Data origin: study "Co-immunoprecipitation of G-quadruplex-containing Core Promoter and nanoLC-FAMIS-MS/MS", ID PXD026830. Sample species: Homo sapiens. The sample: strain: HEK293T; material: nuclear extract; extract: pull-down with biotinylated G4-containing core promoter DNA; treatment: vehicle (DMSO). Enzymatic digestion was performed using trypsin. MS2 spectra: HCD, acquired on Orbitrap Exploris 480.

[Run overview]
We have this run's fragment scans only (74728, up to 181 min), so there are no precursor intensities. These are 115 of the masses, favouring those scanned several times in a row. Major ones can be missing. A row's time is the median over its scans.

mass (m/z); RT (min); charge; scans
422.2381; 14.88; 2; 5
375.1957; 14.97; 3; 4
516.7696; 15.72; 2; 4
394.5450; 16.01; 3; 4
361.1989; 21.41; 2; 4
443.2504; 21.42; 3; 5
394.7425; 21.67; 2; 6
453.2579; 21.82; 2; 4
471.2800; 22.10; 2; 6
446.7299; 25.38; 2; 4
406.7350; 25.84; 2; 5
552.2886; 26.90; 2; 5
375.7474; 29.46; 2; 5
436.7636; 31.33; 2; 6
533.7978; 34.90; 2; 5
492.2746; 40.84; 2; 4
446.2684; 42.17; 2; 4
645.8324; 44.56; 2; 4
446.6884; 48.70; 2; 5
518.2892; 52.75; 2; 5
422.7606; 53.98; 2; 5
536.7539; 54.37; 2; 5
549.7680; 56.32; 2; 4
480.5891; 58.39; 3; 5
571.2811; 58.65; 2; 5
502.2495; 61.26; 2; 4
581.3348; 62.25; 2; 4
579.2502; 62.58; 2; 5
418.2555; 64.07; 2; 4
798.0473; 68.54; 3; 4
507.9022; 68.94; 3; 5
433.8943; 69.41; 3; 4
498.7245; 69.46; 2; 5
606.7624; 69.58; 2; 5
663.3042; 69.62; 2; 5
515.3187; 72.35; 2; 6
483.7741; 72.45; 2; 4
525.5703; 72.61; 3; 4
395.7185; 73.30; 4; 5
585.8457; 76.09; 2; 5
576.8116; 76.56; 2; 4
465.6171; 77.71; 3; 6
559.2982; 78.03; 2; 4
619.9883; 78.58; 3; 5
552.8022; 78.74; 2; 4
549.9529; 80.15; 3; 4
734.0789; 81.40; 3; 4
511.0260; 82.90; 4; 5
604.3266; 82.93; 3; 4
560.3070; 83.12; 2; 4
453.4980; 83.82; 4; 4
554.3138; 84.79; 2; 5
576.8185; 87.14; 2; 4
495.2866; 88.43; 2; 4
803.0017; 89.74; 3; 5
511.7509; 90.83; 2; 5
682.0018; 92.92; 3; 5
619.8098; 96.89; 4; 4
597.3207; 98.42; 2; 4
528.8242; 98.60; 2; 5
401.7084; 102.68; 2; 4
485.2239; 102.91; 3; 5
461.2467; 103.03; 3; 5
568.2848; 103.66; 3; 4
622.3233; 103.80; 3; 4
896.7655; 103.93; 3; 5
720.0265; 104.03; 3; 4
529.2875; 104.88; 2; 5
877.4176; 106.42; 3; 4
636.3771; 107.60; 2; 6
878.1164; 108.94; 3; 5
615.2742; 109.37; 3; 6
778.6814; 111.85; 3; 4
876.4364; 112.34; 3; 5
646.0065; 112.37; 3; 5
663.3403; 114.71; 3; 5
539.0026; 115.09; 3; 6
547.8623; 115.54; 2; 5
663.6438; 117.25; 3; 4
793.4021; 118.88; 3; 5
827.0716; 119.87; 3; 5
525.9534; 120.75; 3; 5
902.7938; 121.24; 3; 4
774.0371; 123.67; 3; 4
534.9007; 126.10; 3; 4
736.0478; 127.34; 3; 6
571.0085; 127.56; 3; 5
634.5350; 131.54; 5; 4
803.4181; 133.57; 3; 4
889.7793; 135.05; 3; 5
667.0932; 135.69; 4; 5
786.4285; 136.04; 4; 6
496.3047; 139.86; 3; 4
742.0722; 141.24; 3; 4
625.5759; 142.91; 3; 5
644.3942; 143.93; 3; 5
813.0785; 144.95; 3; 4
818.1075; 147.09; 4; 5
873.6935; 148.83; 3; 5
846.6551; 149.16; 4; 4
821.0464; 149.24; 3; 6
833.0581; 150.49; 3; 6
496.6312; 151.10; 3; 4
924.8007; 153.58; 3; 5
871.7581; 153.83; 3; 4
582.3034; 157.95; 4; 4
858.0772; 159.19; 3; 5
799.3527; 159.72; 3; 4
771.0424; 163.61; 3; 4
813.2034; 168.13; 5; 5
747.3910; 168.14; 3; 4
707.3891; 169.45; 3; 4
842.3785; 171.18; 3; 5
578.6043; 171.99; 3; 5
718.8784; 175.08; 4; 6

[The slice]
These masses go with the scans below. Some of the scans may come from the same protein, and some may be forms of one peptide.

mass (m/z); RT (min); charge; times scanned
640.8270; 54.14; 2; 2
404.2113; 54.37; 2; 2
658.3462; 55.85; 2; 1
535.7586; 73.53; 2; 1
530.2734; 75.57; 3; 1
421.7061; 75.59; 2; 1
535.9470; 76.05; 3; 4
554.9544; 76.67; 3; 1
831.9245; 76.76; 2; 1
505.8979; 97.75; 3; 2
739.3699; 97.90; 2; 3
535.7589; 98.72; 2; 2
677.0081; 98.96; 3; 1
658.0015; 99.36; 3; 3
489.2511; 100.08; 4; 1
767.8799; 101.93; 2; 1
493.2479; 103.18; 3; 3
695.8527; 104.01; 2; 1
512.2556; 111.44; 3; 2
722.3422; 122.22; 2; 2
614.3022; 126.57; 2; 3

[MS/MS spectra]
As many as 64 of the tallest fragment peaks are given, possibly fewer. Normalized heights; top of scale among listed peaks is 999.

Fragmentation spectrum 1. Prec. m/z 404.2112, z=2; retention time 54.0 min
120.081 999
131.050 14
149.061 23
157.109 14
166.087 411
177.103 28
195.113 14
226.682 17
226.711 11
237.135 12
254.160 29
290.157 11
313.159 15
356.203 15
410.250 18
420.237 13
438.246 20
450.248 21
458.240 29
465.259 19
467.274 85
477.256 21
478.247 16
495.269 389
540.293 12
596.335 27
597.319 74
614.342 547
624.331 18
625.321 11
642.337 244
Interpretation: RPPSGFF (0.95)
Fragment annotation: 120.081 is imm. F; 614.342 is a6; 166.087 is y1; 495.269 is b5; 642.337 is b6; 467.274 is a5; 254.160 is b2; 477.256 is b5-H2O; 438.246 is b4; 410.250 is a4; 624.331 is b6-H2O; 478.247 is b5-NH3; 313.159 is y2; 195.113 is internal PP; 420.237 is b4-H2O; 237.135 is b2-NH3

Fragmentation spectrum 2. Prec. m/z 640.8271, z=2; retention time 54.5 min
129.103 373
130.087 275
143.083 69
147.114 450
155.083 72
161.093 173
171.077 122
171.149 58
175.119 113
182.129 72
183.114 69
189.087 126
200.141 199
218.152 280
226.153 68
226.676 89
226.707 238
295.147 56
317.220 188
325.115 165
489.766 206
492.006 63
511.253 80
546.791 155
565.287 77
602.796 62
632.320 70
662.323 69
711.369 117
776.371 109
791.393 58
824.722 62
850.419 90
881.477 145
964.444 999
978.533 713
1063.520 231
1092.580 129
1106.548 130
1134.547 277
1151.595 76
Interpretation: STNPGISIGDVAK with a sodium ion in place of a proton (+21.982 Da); the site is not settled (0.90)
Fragment annotation: 964.444 is b10; 978.533 is y10; 147.114 is y1; 129.103 is y1-H2O; 218.152 is y2; 1134.547 is b12; 130.087 is y1-NH3; 1063.520 is b11; 489.766 is y10++; 200.141 is y2-H2O; 317.220 is y3; 161.093 is a2; 546.791 is y11++; 881.477 is y9; 1106.548 is a12; 1092.580 is y11; 189.087 is b2; 171.077 is b2-H2O; 711.369 is y7; 511.253 is y5; 155.083 is internal PG; 632.320 is precursor-NH3++

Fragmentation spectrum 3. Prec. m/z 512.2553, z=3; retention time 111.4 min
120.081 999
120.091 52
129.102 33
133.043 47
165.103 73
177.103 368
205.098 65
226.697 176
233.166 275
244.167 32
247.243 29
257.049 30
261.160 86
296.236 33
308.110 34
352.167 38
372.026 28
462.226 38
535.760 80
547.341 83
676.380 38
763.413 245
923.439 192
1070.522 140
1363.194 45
Interpretation: GFFLFC(cam)SEFRPK (0.99)
Fragment annotation: 120.081 is imm. F; 177.103 is a2; 233.166 is internal FL-CO; 763.413 is y6; 923.439 is y7; 1070.522 is y8; 261.160 is internal FL; 547.341 is y4; 535.760 is y8++; 205.098 is b2; 133.043 is imm. C(cam); 462.226 is y7++; 676.380 is y5; 352.167 is b3; 308.110 is internal FC(cam); 129.102 is y1-H2O; 244.167 is y2

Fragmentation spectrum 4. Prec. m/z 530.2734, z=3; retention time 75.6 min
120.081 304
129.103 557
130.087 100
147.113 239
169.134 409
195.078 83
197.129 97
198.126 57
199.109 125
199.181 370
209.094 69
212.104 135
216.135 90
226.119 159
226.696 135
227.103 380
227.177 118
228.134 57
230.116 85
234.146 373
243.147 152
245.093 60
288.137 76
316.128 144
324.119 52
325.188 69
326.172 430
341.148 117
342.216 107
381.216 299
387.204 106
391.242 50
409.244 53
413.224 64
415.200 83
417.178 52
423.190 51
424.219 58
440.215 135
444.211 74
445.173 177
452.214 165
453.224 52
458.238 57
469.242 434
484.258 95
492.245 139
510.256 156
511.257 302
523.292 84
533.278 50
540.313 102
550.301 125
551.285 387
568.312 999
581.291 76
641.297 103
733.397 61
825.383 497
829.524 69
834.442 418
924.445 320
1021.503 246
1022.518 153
Interpretation: KNPEVPVN(-nh3)FAEFSK (0.75)
Fragment annotation: 568.312 is b5; 129.103 is y1-H2O; 825.383 is y7; 469.242 is b4; 326.172 is internal PEV; 169.134 is internal VP-CO; 551.285 is b5-NH3; 227.103 is internal PE; 234.146 is y2; 924.445 is y8; 120.081 is imm. F; 511.257 is y9++; 381.216 is y3; 1021.503 is y9; 147.113 is y1; 445.173 is internal N(-nh3)FAE; 452.214 is b4-NH3; 226.119 is b2-NH3; 510.256 is y4; 243.147 is b2; 492.245 is y4-H2O; 212.104 is internal NP; 440.215 is internal NPEV; 550.301 is b5-H2O; 199.109 is internal PE-CO; 341.148 is internal NPE; 641.297 is internal PVN(-nh3)FAE; 540.313 is a5; 130.087 is y1-NH3; 197.129 is internal VP; 216.135 is y2-H2O; 415.200 is internal VN(-nh3)FA; 581.291 is y5; 209.094 is internal PE-H2O; 245.093 is internal N(-nh3)F

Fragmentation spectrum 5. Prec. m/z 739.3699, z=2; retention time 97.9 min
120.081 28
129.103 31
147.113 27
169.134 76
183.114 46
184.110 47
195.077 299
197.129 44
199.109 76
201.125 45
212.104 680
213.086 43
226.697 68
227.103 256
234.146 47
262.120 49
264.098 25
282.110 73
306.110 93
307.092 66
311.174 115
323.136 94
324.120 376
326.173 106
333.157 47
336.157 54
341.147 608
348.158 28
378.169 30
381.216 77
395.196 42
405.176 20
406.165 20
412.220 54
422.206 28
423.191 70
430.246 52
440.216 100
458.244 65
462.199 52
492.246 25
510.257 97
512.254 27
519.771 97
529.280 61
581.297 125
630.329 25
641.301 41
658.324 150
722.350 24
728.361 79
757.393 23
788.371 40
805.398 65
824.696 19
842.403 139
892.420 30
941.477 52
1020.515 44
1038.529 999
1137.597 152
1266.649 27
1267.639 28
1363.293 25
Interpretation: NPEVPVNFAEFSK (0.99)
Fragment annotation: 1038.529 is y9; 212.104 is b2; 341.147 is b3; 324.120 is b3-NH3; 195.077 is b2-NH3; 227.103 is internal PE; 1137.597 is y10; 658.324 is internal PVNFAE; 842.403 is y7; 581.297 is y5; 311.174 is internal PVN; 326.173 is internal PEV; 440.216 is b4; 519.771 is y9++; 510.257 is y4; 323.136 is b3-H2O; 728.361 is y6; 381.216 is y3; 199.109 is internal PE-CO; 169.134 is internal VP-CO; 423.191 is b4-NH3; 458.244 is internal PVNF; 529.280 is internal PVNFA; 412.220 is a4; 941.477 is y8; 462.199 is internal NFAE; 262.120 is internal NF; 333.157 is internal NFA; 184.110 is a2; 234.146 is y2; 1020.515 is y9-H2O; 197.129 is internal VP; 129.103 is y1-H2O; 120.081 is imm. F; 348.158 is internal FAE; 422.206 is b4-H2O; 1266.649 is y11; 147.113 is y1; 492.246 is y4-H2O

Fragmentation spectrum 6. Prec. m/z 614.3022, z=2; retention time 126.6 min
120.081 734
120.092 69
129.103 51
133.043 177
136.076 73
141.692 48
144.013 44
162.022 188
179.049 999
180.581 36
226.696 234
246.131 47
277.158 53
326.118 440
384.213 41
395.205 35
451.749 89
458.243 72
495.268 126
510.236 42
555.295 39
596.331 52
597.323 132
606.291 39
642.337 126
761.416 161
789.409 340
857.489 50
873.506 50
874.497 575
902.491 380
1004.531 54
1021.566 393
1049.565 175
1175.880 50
Interpretation: RPPSGFFLFC(cam) (0.99)
Fragment annotation: 179.049 is y1; 120.081 is imm. F; 874.497 is a8; 326.118 is y2; 1021.566 is a9; 902.491 is b8; 789.409 is b7; 133.043 is imm. C(cam); 1049.565 is b9; 761.416 is a7; 495.268 is b5; 642.337 is b6; 451.749 is b8++; 555.295 is internal FFLF; 395.205 is b7++

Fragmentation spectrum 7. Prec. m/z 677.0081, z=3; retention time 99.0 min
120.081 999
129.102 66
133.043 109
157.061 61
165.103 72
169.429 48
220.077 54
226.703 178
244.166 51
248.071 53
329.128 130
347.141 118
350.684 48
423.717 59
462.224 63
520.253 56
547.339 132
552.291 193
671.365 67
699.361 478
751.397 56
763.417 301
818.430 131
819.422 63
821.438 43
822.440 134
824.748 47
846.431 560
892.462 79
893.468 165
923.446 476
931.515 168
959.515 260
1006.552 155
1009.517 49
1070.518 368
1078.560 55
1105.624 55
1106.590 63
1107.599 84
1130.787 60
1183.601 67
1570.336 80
Interpretation: (cam)-RPPSGFFLFC(cam)SEFRPK (0.45)
Fragment annotation: 120.081 is imm. F; 846.431 is b7; 699.361 is b6; 923.446 is y7; 1070.518 is y8; 763.417 is y6; 959.515 is b8; 552.291 is b5; 931.515 is a8; 547.339 is y4; 818.430 is a7; 133.043 is imm. C(cam); 1107.599 is b9 13C; 1183.601 is y9; 671.365 is a6; 129.102 is y1-H2O; 1106.590 is b9; 462.224 is y7++; 423.717 is b7++; 520.253 is internal SEFR; 220.077 is internal C(cam)S-CO; 248.071 is internal C(cam)S; 244.166 is y2

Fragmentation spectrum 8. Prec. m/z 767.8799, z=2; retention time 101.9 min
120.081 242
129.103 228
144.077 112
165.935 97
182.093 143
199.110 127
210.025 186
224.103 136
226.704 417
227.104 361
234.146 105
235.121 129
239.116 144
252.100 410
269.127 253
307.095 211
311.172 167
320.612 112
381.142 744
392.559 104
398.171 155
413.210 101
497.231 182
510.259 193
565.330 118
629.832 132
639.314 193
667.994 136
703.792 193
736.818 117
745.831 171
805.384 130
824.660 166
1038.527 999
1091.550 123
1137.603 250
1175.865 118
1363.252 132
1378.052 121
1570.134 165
Interpretation: none found

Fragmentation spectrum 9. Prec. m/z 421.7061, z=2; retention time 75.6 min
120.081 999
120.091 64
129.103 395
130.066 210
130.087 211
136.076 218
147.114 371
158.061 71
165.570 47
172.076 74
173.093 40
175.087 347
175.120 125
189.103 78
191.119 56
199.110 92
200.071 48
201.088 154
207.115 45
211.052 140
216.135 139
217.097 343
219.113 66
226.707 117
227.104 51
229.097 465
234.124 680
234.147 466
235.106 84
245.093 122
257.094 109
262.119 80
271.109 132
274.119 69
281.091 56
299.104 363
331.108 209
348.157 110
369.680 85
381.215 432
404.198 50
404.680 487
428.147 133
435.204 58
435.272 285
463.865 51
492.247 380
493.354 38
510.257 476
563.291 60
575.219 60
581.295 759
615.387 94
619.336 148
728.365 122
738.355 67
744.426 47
Compared with scan 5, this peptide measures about 635.33 Da lighter. The peaks in common include scan 5's y1, y2, y3, y4, y5 and y6.
Interpretation: NFAEFSK (0.99)
Fragment annotation: 120.081 is imm. F; 581.295 is y5; 234.124 is a2; 510.257 is y4; 234.147 is y2; 381.215 is y3; 129.103 is y1-H2O; 492.247 is y4-H2O; 147.114 is y1; 130.087 is y1-NH3; 201.088 is internal AE; 216.135 is y2-H2O; 728.365 is y6; 245.093 is b2-NH3; 348.157 is internal FAE; 262.119 is b2; 219.113 is internal FA; 191.119 is internal FA-CO; 173.093 is internal AE-CO

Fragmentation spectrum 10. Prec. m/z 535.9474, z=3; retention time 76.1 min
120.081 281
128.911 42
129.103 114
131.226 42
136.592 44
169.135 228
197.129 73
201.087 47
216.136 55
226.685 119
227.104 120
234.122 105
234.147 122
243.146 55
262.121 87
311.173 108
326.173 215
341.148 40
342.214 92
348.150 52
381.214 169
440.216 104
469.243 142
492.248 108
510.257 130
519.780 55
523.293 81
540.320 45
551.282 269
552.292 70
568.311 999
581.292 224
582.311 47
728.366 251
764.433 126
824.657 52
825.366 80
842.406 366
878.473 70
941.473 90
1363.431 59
Relative to scan 5, this peptide measures about 128.10 Da heavier. Recurring here: that scan's y2, y3, y4, y5, y6, y7 and y8. Moved by the same mass: that scan's b3 to 469.243 (b4 here), b4 to 568.311 (b5 here).
Interpretation: KNPEVPVNFAEFSK (0.99)
Fragment annotation: 568.311 is b5; 842.406 is y7; 120.081 is imm. F; 551.282 is b5-NH3; 728.366 is y6; 169.135 is internal VP-CO; 581.292 is y5; 326.173 is internal PEV; 381.214 is y3; 469.243 is b4; 510.257 is y4; 764.433 is b7; 234.147 is y2; 227.104 is internal PE; 129.103 is y1-H2O; 311.173 is internal PVN; 492.248 is y4-H2O; 234.122 is internal NF-CO; 440.216 is internal NPEV; 941.473 is y8; 262.121 is internal NF; 197.129 is internal VP; 878.473 is b8; 216.136 is y2-H2O; 243.146 is b2; 201.087 is internal AE; 341.148 is internal NPE

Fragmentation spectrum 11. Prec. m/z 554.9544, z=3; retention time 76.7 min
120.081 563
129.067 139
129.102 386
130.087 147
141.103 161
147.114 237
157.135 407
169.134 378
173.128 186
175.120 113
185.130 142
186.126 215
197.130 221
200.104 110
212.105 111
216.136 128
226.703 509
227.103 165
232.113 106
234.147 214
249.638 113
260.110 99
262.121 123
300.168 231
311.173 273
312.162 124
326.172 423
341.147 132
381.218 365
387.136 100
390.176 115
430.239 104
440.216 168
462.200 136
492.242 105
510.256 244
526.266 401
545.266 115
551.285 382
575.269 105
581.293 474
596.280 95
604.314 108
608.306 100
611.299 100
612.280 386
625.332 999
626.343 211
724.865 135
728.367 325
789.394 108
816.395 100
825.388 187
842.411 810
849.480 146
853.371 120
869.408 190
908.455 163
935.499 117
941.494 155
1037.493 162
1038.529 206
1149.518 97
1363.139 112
Relative to scan 10, the neutral mass is about 57.02 Da heavier. Recurring here: that scan's y2, y3, y4, y5, y6, y7 and y8. Shifted by that mass: that scan's b2 to 300.168, b4 to 526.266, b5 to 625.332, b8 to 935.499.
Interpretation: (cam)-KNPEVPVNFAEFSK (0.80); or K(cam)NPEVPVNFAEFSK (0.10)
Fragment annotation, assuming the first: 625.332 is b5; 842.411 is y7; 120.081 is imm. F; 581.293 is y5; 326.172 is internal PEV; 526.266 is b4; 129.102 is y1-H2O; 169.134 is internal VP-CO; 381.218 is y3; 728.367 is y6; 311.173 is internal PVN; 510.256 is y4; 147.114 is y1; 300.168 is b2; 197.130 is internal VP; 186.126 is b1; 234.147 is y2; 1038.529 is y9; 825.388 is y7-NH3; 440.216 is internal NPEV; 227.103 is internal PE; 941.494 is y8; 130.087 is y1-NH3; 462.200 is internal NFAE; 341.147 is internal NPE; 216.136 is y2-H2O; 262.121 is internal NF; 935.499 is b8; 212.105 is internal NP; 492.242 is y4-H2O; 608.306 is b5-NH3

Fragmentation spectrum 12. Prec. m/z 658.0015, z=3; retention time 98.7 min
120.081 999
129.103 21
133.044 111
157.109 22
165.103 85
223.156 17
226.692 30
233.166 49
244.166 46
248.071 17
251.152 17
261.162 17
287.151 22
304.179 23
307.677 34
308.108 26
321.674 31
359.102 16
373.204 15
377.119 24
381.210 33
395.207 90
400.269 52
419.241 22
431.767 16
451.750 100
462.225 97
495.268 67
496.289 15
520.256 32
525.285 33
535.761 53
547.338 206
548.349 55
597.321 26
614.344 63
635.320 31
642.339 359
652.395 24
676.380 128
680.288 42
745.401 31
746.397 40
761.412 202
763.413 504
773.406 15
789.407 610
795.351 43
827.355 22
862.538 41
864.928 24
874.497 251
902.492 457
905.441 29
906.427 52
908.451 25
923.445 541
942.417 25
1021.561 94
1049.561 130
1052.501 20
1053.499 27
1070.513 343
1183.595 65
Compared with scan 3, the neutral mass is about 437.24 Da heavier. Shared peaks include scan 3's y2, y4, y5, y6, y7, y7++, y8 and y8++. Moved by the same mass: that scan's b2 to 642.339 (b6 here), b3 to 789.407 (b7 here).
Interpretation: RPPSGFFLFC(cam)SEFRPK (0.99)
Fragment annotation: 120.081 is imm. F; 789.407 is b7; 923.445 is y7; 763.413 is y6; 902.492 is b8; 642.339 is b6; 1070.513 is y8; 874.497 is a8; 547.338 is y4; 761.412 is a7; 1049.561 is b9; 676.380 is y5; 133.044 is imm. C(cam); 451.750 is b8++; 462.225 is y7++; 1021.561 is a9; 395.207 is b7++; 495.268 is b5; 1183.595 is y9; 614.344 is a6; 535.761 is y8++; 400.269 is y3; 233.166 is internal FL-CO; 244.166 is y2; 525.285 is b9++; 520.256 is internal SEFR; 745.401 is y6-H2O; 321.674 is b6++; 905.441 is y7-H2O; 1053.499 is y8-H2O 13C; 308.108 is internal FC(cam); 908.451 is y15++; 864.928 is b14++; 304.179 is internal FR; 129.103 is y1-H2O; 1052.501 is y8-H2O; 261.162 is internal FL; 248.071 is internal C(cam)S; 373.204 is y6-H2O++

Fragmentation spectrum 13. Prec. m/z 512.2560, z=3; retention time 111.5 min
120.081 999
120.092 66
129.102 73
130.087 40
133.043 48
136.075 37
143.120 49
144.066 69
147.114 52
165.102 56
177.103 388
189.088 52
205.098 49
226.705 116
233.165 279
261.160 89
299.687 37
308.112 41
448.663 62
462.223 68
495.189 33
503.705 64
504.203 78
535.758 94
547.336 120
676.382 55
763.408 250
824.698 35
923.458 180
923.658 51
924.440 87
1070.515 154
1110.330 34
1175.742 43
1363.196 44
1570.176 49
Same precursor as scan 3 and at about the same time. The peaks in common include that scan's b2, y4, y5, y6, y7, y7++, y8 and y8++.
Interpretation: GFFLFC(cam)SEFRPK (0.99)
Fragment annotation: 120.081 is imm. F; 177.103 is a2; 233.165 is internal FL-CO; 763.408 is y6; 923.458 is y7; 1070.515 is y8; 547.336 is y4; 535.758 is y8++; 261.160 is internal FL; 129.102 is y1-H2O; 462.223 is y7++; 676.382 is y5; 147.114 is y1; 205.098 is b2; 133.043 is imm. C(cam); 130.087 is y1-NH3

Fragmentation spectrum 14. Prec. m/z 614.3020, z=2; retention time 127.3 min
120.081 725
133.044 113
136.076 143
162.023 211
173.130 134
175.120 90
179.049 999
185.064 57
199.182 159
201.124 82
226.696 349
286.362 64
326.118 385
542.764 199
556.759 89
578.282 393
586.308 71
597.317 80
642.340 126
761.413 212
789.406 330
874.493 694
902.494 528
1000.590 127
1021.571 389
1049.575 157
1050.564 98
Same precursor as scan 6. The peaks in common include that scan's b6, b7, b8, y1 and y2.
Interpretation: RPPSGFFLFC(cam) (0.90)
Fragment annotation: 179.049 is y1; 120.081 is imm. F; 874.493 is a8; 902.494 is b8; 326.118 is y2; 789.406 is b7; 761.413 is a7; 642.340 is b6; 133.044 is imm. C(cam)

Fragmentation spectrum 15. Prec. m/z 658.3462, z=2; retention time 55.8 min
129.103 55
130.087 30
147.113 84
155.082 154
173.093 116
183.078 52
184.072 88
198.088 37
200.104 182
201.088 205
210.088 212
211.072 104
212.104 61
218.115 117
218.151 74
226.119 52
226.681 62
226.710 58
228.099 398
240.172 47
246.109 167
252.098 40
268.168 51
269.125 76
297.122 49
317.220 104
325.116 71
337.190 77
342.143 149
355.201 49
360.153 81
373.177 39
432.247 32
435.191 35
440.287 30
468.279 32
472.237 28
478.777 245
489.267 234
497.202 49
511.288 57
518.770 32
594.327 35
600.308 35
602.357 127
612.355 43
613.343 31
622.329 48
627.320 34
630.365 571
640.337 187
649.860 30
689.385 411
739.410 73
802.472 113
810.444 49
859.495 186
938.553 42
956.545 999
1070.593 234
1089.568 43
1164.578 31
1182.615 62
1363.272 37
Relative to scan 2, the neutral mass is about 35.04 Da heavier. The peaks in common include scan 2's y1, y2 and y3.
Interpretation: (cam)-STNPGISIGDVAK (0.65)
Fragment annotation: 956.545 is y10; 689.385 is y7; 228.099 is b2-H2O; 478.777 is y10++; 489.267 is y5; 1070.593 is y11; 859.495 is y9; 246.109 is b2; 155.082 is internal PG; 342.143 is b3-H2O; 602.357 is y6; 218.115 is a2; 802.472 is y8; 317.220 is y3; 147.113 is y1; 360.153 is b3; 269.125 is internal NPG; 218.151 is y2; 212.104 is internal NP; 129.103 is y1-H2O; 268.168 is internal PGI; 355.201 is internal PGIS; 497.202 is b5-NH3; 627.320 is b6; 432.247 is y4; 130.087 is y1-NH3; 472.237 is y5-NH3

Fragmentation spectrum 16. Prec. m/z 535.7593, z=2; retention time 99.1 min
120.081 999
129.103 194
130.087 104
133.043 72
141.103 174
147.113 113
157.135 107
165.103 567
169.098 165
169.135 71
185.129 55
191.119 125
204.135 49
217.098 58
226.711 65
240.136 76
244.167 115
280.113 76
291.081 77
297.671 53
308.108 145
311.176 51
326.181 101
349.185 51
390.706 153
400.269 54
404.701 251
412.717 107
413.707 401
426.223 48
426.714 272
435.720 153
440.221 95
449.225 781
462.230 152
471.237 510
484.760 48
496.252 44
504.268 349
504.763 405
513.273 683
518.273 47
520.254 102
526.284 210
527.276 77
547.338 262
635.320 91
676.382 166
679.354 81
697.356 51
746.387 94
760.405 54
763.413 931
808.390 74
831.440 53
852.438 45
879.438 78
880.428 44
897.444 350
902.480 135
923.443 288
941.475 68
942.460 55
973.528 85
Against scan 3, the neutral mass is about 464.24 Da lighter. The peaks in common include scan 3's y2, y4, y5, y6, y7 and y7++.
Interpretation: FC(cam)SEFRPK (0.99)
Fragment annotation: 120.081 is imm. F; 763.413 is y6; 923.443 is y7; 547.338 is y4; 129.103 is y1-H2O; 676.382 is y5; 462.230 is y7++; 308.108 is b2; 244.167 is y2; 147.113 is y1; 130.087 is y1-NH3; 520.254 is internal SEFR; 746.387 is y6-NH3; 280.113 is a2; 133.043 is imm. C(cam); 400.269 is y3

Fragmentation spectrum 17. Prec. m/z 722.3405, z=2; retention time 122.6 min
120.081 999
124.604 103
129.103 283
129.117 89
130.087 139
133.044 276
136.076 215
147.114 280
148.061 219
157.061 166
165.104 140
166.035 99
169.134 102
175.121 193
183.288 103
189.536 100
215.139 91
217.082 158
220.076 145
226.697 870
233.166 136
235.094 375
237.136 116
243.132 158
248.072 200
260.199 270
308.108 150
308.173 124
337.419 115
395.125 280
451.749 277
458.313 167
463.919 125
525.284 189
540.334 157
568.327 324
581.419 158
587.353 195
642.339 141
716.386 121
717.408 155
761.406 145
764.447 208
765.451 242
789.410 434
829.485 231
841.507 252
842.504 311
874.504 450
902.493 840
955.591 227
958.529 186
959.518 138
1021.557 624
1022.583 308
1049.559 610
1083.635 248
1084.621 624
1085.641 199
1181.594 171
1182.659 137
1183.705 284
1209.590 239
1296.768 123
Against scan 6, the neutral mass is about 216.08 Da heavier. Shared peaks include scan 6's b6, b7, b8, b8++ and b9. Shifted by that mass: that scan's y1 to 395.125 (y3 here).
Interpretation: RPPSGFFLFC(cam)SE (0.99)
Fragment annotation: 120.081 is imm. F; 902.493 is b8; 1049.559 is b9; 874.504 is a8; 789.410 is b7; 235.094 is y2; 395.125 is y3; 451.749 is b8++; 133.044 is imm. C(cam); 1209.590 is b10; 148.061 is y1; 525.284 is b9++; 1181.594 is a10; 217.082 is y2-H2O; 642.339 is b6; 237.136 is b2-NH3

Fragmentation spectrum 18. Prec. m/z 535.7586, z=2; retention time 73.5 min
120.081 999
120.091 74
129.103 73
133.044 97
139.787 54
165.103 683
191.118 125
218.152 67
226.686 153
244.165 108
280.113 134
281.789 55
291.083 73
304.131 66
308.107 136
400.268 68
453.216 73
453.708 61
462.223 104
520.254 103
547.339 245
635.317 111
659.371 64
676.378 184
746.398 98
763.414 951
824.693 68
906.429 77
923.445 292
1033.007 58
Same precursor as scan 16, but 26 min earlier. Shared peaks include that scan's b2, y2, y3, y4, y5, y6, y7 and y7++.
Interpretation: FC(cam)SEFRPK (0.99)
Fragment annotation: 120.081 is imm. F; 763.414 is y6; 923.445 is y7; 547.339 is y4; 676.378 is y5; 308.107 is b2; 280.113 is a2; 244.165 is y2; 462.223 is y7++; 520.254 is internal SEFR; 133.044 is imm. C(cam); 906.429 is y7-NH3; 129.103 is y1-H2O; 453.216 is y7-H2O++; 400.268 is y3; 453.708 is b7-H2O++

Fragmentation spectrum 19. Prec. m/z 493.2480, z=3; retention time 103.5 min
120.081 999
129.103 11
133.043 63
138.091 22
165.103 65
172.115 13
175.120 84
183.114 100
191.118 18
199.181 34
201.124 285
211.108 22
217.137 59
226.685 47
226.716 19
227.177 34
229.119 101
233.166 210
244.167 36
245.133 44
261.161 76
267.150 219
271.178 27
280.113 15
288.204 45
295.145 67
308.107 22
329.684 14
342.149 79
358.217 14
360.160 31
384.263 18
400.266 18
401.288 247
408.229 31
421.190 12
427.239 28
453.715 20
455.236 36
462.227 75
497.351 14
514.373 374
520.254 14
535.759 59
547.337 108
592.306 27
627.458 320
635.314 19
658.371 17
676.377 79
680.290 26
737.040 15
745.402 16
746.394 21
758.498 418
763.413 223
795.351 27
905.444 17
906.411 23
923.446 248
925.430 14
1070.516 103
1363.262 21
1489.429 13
Against scan 3, the neutral mass is about 57.02 Da lighter. The peaks in common include that scan's y2, y4, y5, y6, y7, y7++, y8 and y8++. Moved by the same mass: that scan's b3 to 295.145 (b2 here).
Interpretation: FFLFC(cam)SEFRPK (0.99)
Fragment annotation: 120.081 is imm. F; 923.446 is y7; 763.413 is y6; 267.150 is a2; 233.166 is internal FL-CO; 547.337 is y4; 1070.516 is y8; 676.377 is y5; 261.161 is internal FL; 462.227 is y7++; 295.145 is b2; 133.043 is imm. C(cam); 535.759 is y8++; 244.167 is y2; 408.229 is b3; 592.306 is y9++; 906.411 is y7-NH3; 308.107 is internal FC(cam); 746.394 is y6-NH3; 453.715 is y7-NH3++; 400.266 is y3; 905.444 is y7-H2O; 658.371 is y5-H2O; 745.402 is y6-H2O; 280.113 is internal FC(cam)-CO; 329.684 is y5-H2O++; 520.254 is internal SEFR; 421.190 is internal LFC(cam); 129.103 is y1-H2O

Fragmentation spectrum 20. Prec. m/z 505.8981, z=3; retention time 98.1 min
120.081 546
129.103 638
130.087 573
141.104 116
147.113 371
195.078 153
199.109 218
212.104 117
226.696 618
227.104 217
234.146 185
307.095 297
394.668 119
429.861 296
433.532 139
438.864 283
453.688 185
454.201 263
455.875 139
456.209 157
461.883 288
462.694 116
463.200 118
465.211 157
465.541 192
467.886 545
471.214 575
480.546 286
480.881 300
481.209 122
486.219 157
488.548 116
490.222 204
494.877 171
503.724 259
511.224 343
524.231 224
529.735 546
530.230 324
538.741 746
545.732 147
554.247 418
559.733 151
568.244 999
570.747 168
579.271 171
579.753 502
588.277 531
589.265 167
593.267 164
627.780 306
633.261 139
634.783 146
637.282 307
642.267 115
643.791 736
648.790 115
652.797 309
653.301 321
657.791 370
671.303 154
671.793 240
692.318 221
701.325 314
Against scan 5, the neutral mass is about 37.95 Da heavier. The peaks in common include scan 5's b2, y1 and y2. Shifted by that mass, divided by the ion's charge: scan 5's y9++ to 538.741.
Interpretation: NPEVPVNFAEFSK with a calcium ion in place of two protons (+37.947 Da) (unlocalised) (0.90)
Fragment annotation: 538.741 is y9++; 643.791 is y11-H2O++; 129.103 is y1-H2O; 130.087 is y1-NH3; 529.735 is y9-H2O++; 120.081 is imm. F; 467.886 is y12+++; 588.277 is y10++; 147.113 is y1; 530.230 is y9-NH3++; 653.301 is y11++ 13C; 701.325 is y12++; 652.797 is y11++; 692.318 is y12-H2O++; 490.222 is y8++; 234.146 is y2; 579.271 is y10-H2O++; 195.078 is b2-NH3; 481.209 is y8-H2O++; 212.104 is b2

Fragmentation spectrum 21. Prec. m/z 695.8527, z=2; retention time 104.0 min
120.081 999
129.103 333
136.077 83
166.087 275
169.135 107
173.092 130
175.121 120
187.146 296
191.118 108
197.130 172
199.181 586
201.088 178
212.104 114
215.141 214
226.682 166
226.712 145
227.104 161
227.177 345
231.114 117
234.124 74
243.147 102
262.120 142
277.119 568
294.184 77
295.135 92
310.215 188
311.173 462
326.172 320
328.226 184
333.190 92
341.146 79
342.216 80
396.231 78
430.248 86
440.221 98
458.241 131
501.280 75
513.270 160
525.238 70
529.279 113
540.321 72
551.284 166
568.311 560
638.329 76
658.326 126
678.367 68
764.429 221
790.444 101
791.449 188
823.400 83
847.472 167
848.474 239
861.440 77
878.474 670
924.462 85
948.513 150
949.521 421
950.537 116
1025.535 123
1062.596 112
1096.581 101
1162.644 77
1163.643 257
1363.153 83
Against scan 10, the neutral mass is about 215.13 Da lighter. Recurring here: that scan's b2, b5, b7 and b8. Shifted by that mass: scan 10's y3 to 166.087 (y1 here).
Interpretation: KNPEVPVNFAEF (0.99)
Fragment annotation: 120.081 is imm. F; 878.474 is b8; 277.119 is y2-H2O; 568.311 is b5; 311.173 is internal PVN; 326.172 is internal PEV; 166.087 is y1; 764.429 is b7; 551.284 is b5-NH3; 513.270 is b9++; 458.241 is internal PVNF; 1025.535 is b9; 529.279 is internal PVNFA; 243.147 is b2; 1096.581 is b10; 333.190 is b6++; 823.400 is y7; 341.146 is internal NPE; 861.440 is b8-NH3

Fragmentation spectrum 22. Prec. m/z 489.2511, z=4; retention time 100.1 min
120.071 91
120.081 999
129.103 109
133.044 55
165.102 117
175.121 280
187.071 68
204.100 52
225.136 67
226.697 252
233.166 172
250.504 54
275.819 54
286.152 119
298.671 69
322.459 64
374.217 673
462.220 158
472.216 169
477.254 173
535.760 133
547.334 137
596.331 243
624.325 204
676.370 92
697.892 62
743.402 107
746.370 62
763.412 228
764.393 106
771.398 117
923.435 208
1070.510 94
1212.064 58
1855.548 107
Against scan 12, this peptide measures about 18.01 Da lighter. Recurring here: that scan's y4, y5, y6, y7, y7++, y8 and y8++. Shifted by that mass: that scan's b5 to 477.254, b6 to 624.325, b7 to 771.398.
Interpretation: RPPS(-h2o)GFFLFC(cam)SEFRPK (0.80)
Fragment annotation: 120.081 is imm. F; 596.331 is a6; 763.412 is y6; 923.435 is y7; 624.325 is b6; 477.254 is b5; 462.220 is y7++; 547.334 is y4; 535.760 is y8++; 771.398 is b7; 129.103 is y1-H2O; 743.402 is a7; 1070.510 is y8; 676.370 is y5; 746.370 is y6-NH3; 133.044 is imm. C(cam)

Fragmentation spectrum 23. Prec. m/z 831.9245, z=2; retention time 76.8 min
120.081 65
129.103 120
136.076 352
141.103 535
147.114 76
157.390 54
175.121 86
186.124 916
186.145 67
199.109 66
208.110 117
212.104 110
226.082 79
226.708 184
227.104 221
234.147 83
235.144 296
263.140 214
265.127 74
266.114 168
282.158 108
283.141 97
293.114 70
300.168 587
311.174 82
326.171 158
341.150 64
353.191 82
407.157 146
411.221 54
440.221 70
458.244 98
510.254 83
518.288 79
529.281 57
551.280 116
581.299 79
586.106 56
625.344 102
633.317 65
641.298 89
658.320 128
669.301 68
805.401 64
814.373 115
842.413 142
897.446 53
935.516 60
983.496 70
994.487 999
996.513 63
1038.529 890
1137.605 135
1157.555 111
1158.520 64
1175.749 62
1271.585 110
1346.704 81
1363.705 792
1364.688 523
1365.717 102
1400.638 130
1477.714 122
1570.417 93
Relative to scan 10, the neutral mass is about 57.01 Da heavier. Recurring here: that scan's y2, y4, y5 and y7. Moved by the same mass: scan 10's b2 to 300.168.
Interpretation: (cam)-KNPEVPVNFAEFSK (0.70); or K(cam)NPEVPVNFAEFSK (0.20)
Fragment annotation, assuming the first: 186.124 is b1; 1038.529 is y9; 1363.705 is y12; 300.168 is b2; 326.171 is internal PEV; 842.413 is y7; 1137.605 is y10; 658.320 is internal PVNFAE; 1477.714 is y13; 129.103 is y1-H2O; 282.158 is b2-H2O; 458.244 is internal PVNF; 283.141 is b2-NH3; 510.254 is y4; 234.147 is y2; 311.174 is internal PVN; 581.299 is y5; 147.114 is y1; 120.081 is imm. F; 633.317 is b11-NH3++; 341.150 is internal NPE; 529.281 is internal PVNFA; 411.221 is b7++

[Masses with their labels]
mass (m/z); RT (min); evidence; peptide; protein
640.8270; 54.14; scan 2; STNPGISIGDVAK plus a sodium ion in place of a proton (+21.982 Da), site not determined; HMGB3
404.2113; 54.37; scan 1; RPPSGFF; HMGB3
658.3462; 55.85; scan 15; (cam)-STNPGISIGDVAK (uncertain); HMGB3, if the peptide is right
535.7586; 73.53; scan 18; FC(cam)SEFRPK; HMGB3
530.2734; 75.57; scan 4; KNPEVPVN(-nh3)FAEFSK (uncertain); HMGB3, if the peptide is right
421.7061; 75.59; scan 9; NFAEFSK; HMGB3 (or a close relative)
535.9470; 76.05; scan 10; KNPEVPVNFAEFSK; HMGB3
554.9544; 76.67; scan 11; (cam)-KNPEVPVNFAEFSK (site uncertain); HMGB3
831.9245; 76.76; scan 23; (cam)-KNPEVPVNFAEFSK (site uncertain); HMGB3
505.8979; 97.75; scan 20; NPEVPVNFAEFSK with a calcium ion in place of two protons (+37.947 Da); the site is not settled; HMGB3
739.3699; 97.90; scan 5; NPEVPVNFAEFSK; HMGB3
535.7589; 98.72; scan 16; FC(cam)SEFRPK; HMGB3
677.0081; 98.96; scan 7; (cam)-RPPSGFFLFC(cam)SEFRPK (only a guess); HMGB3, if the peptide is right
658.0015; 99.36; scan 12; RPPSGFFLFC(cam)SEFRPK; HMGB3
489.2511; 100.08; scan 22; RPPS(-h2o)GFFLFC(cam)SEFRPK (uncertain); HMGB3, if the peptide is right
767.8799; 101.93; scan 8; not assigned; -
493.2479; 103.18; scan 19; FFLFC(cam)SEFRPK; HMGB3
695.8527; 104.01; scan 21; KNPEVPVNFAEF; HMGB3
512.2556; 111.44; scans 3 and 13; GFFLFC(cam)SEFRPK; HMGB3
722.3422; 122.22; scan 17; RPPSGFFLFC(cam)SE; HMGB3
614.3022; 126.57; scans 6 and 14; RPPSGFFLFC(cam); HMGB3

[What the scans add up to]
- Scans 1, 2, 3, 5, 6, 9, 10, 11, 12, 13, 14, 16, 17, 18, 19, 20, 21 and 23: 12 peptides of High mobility group protein B3 (HMGB3, O15347). These scans cover residues 30-43, 95-110 and 113-125 of its 200 residues. 1 of the peptides could also come from a close relative. Scans 4, 7, 15 and 22 may belong here too.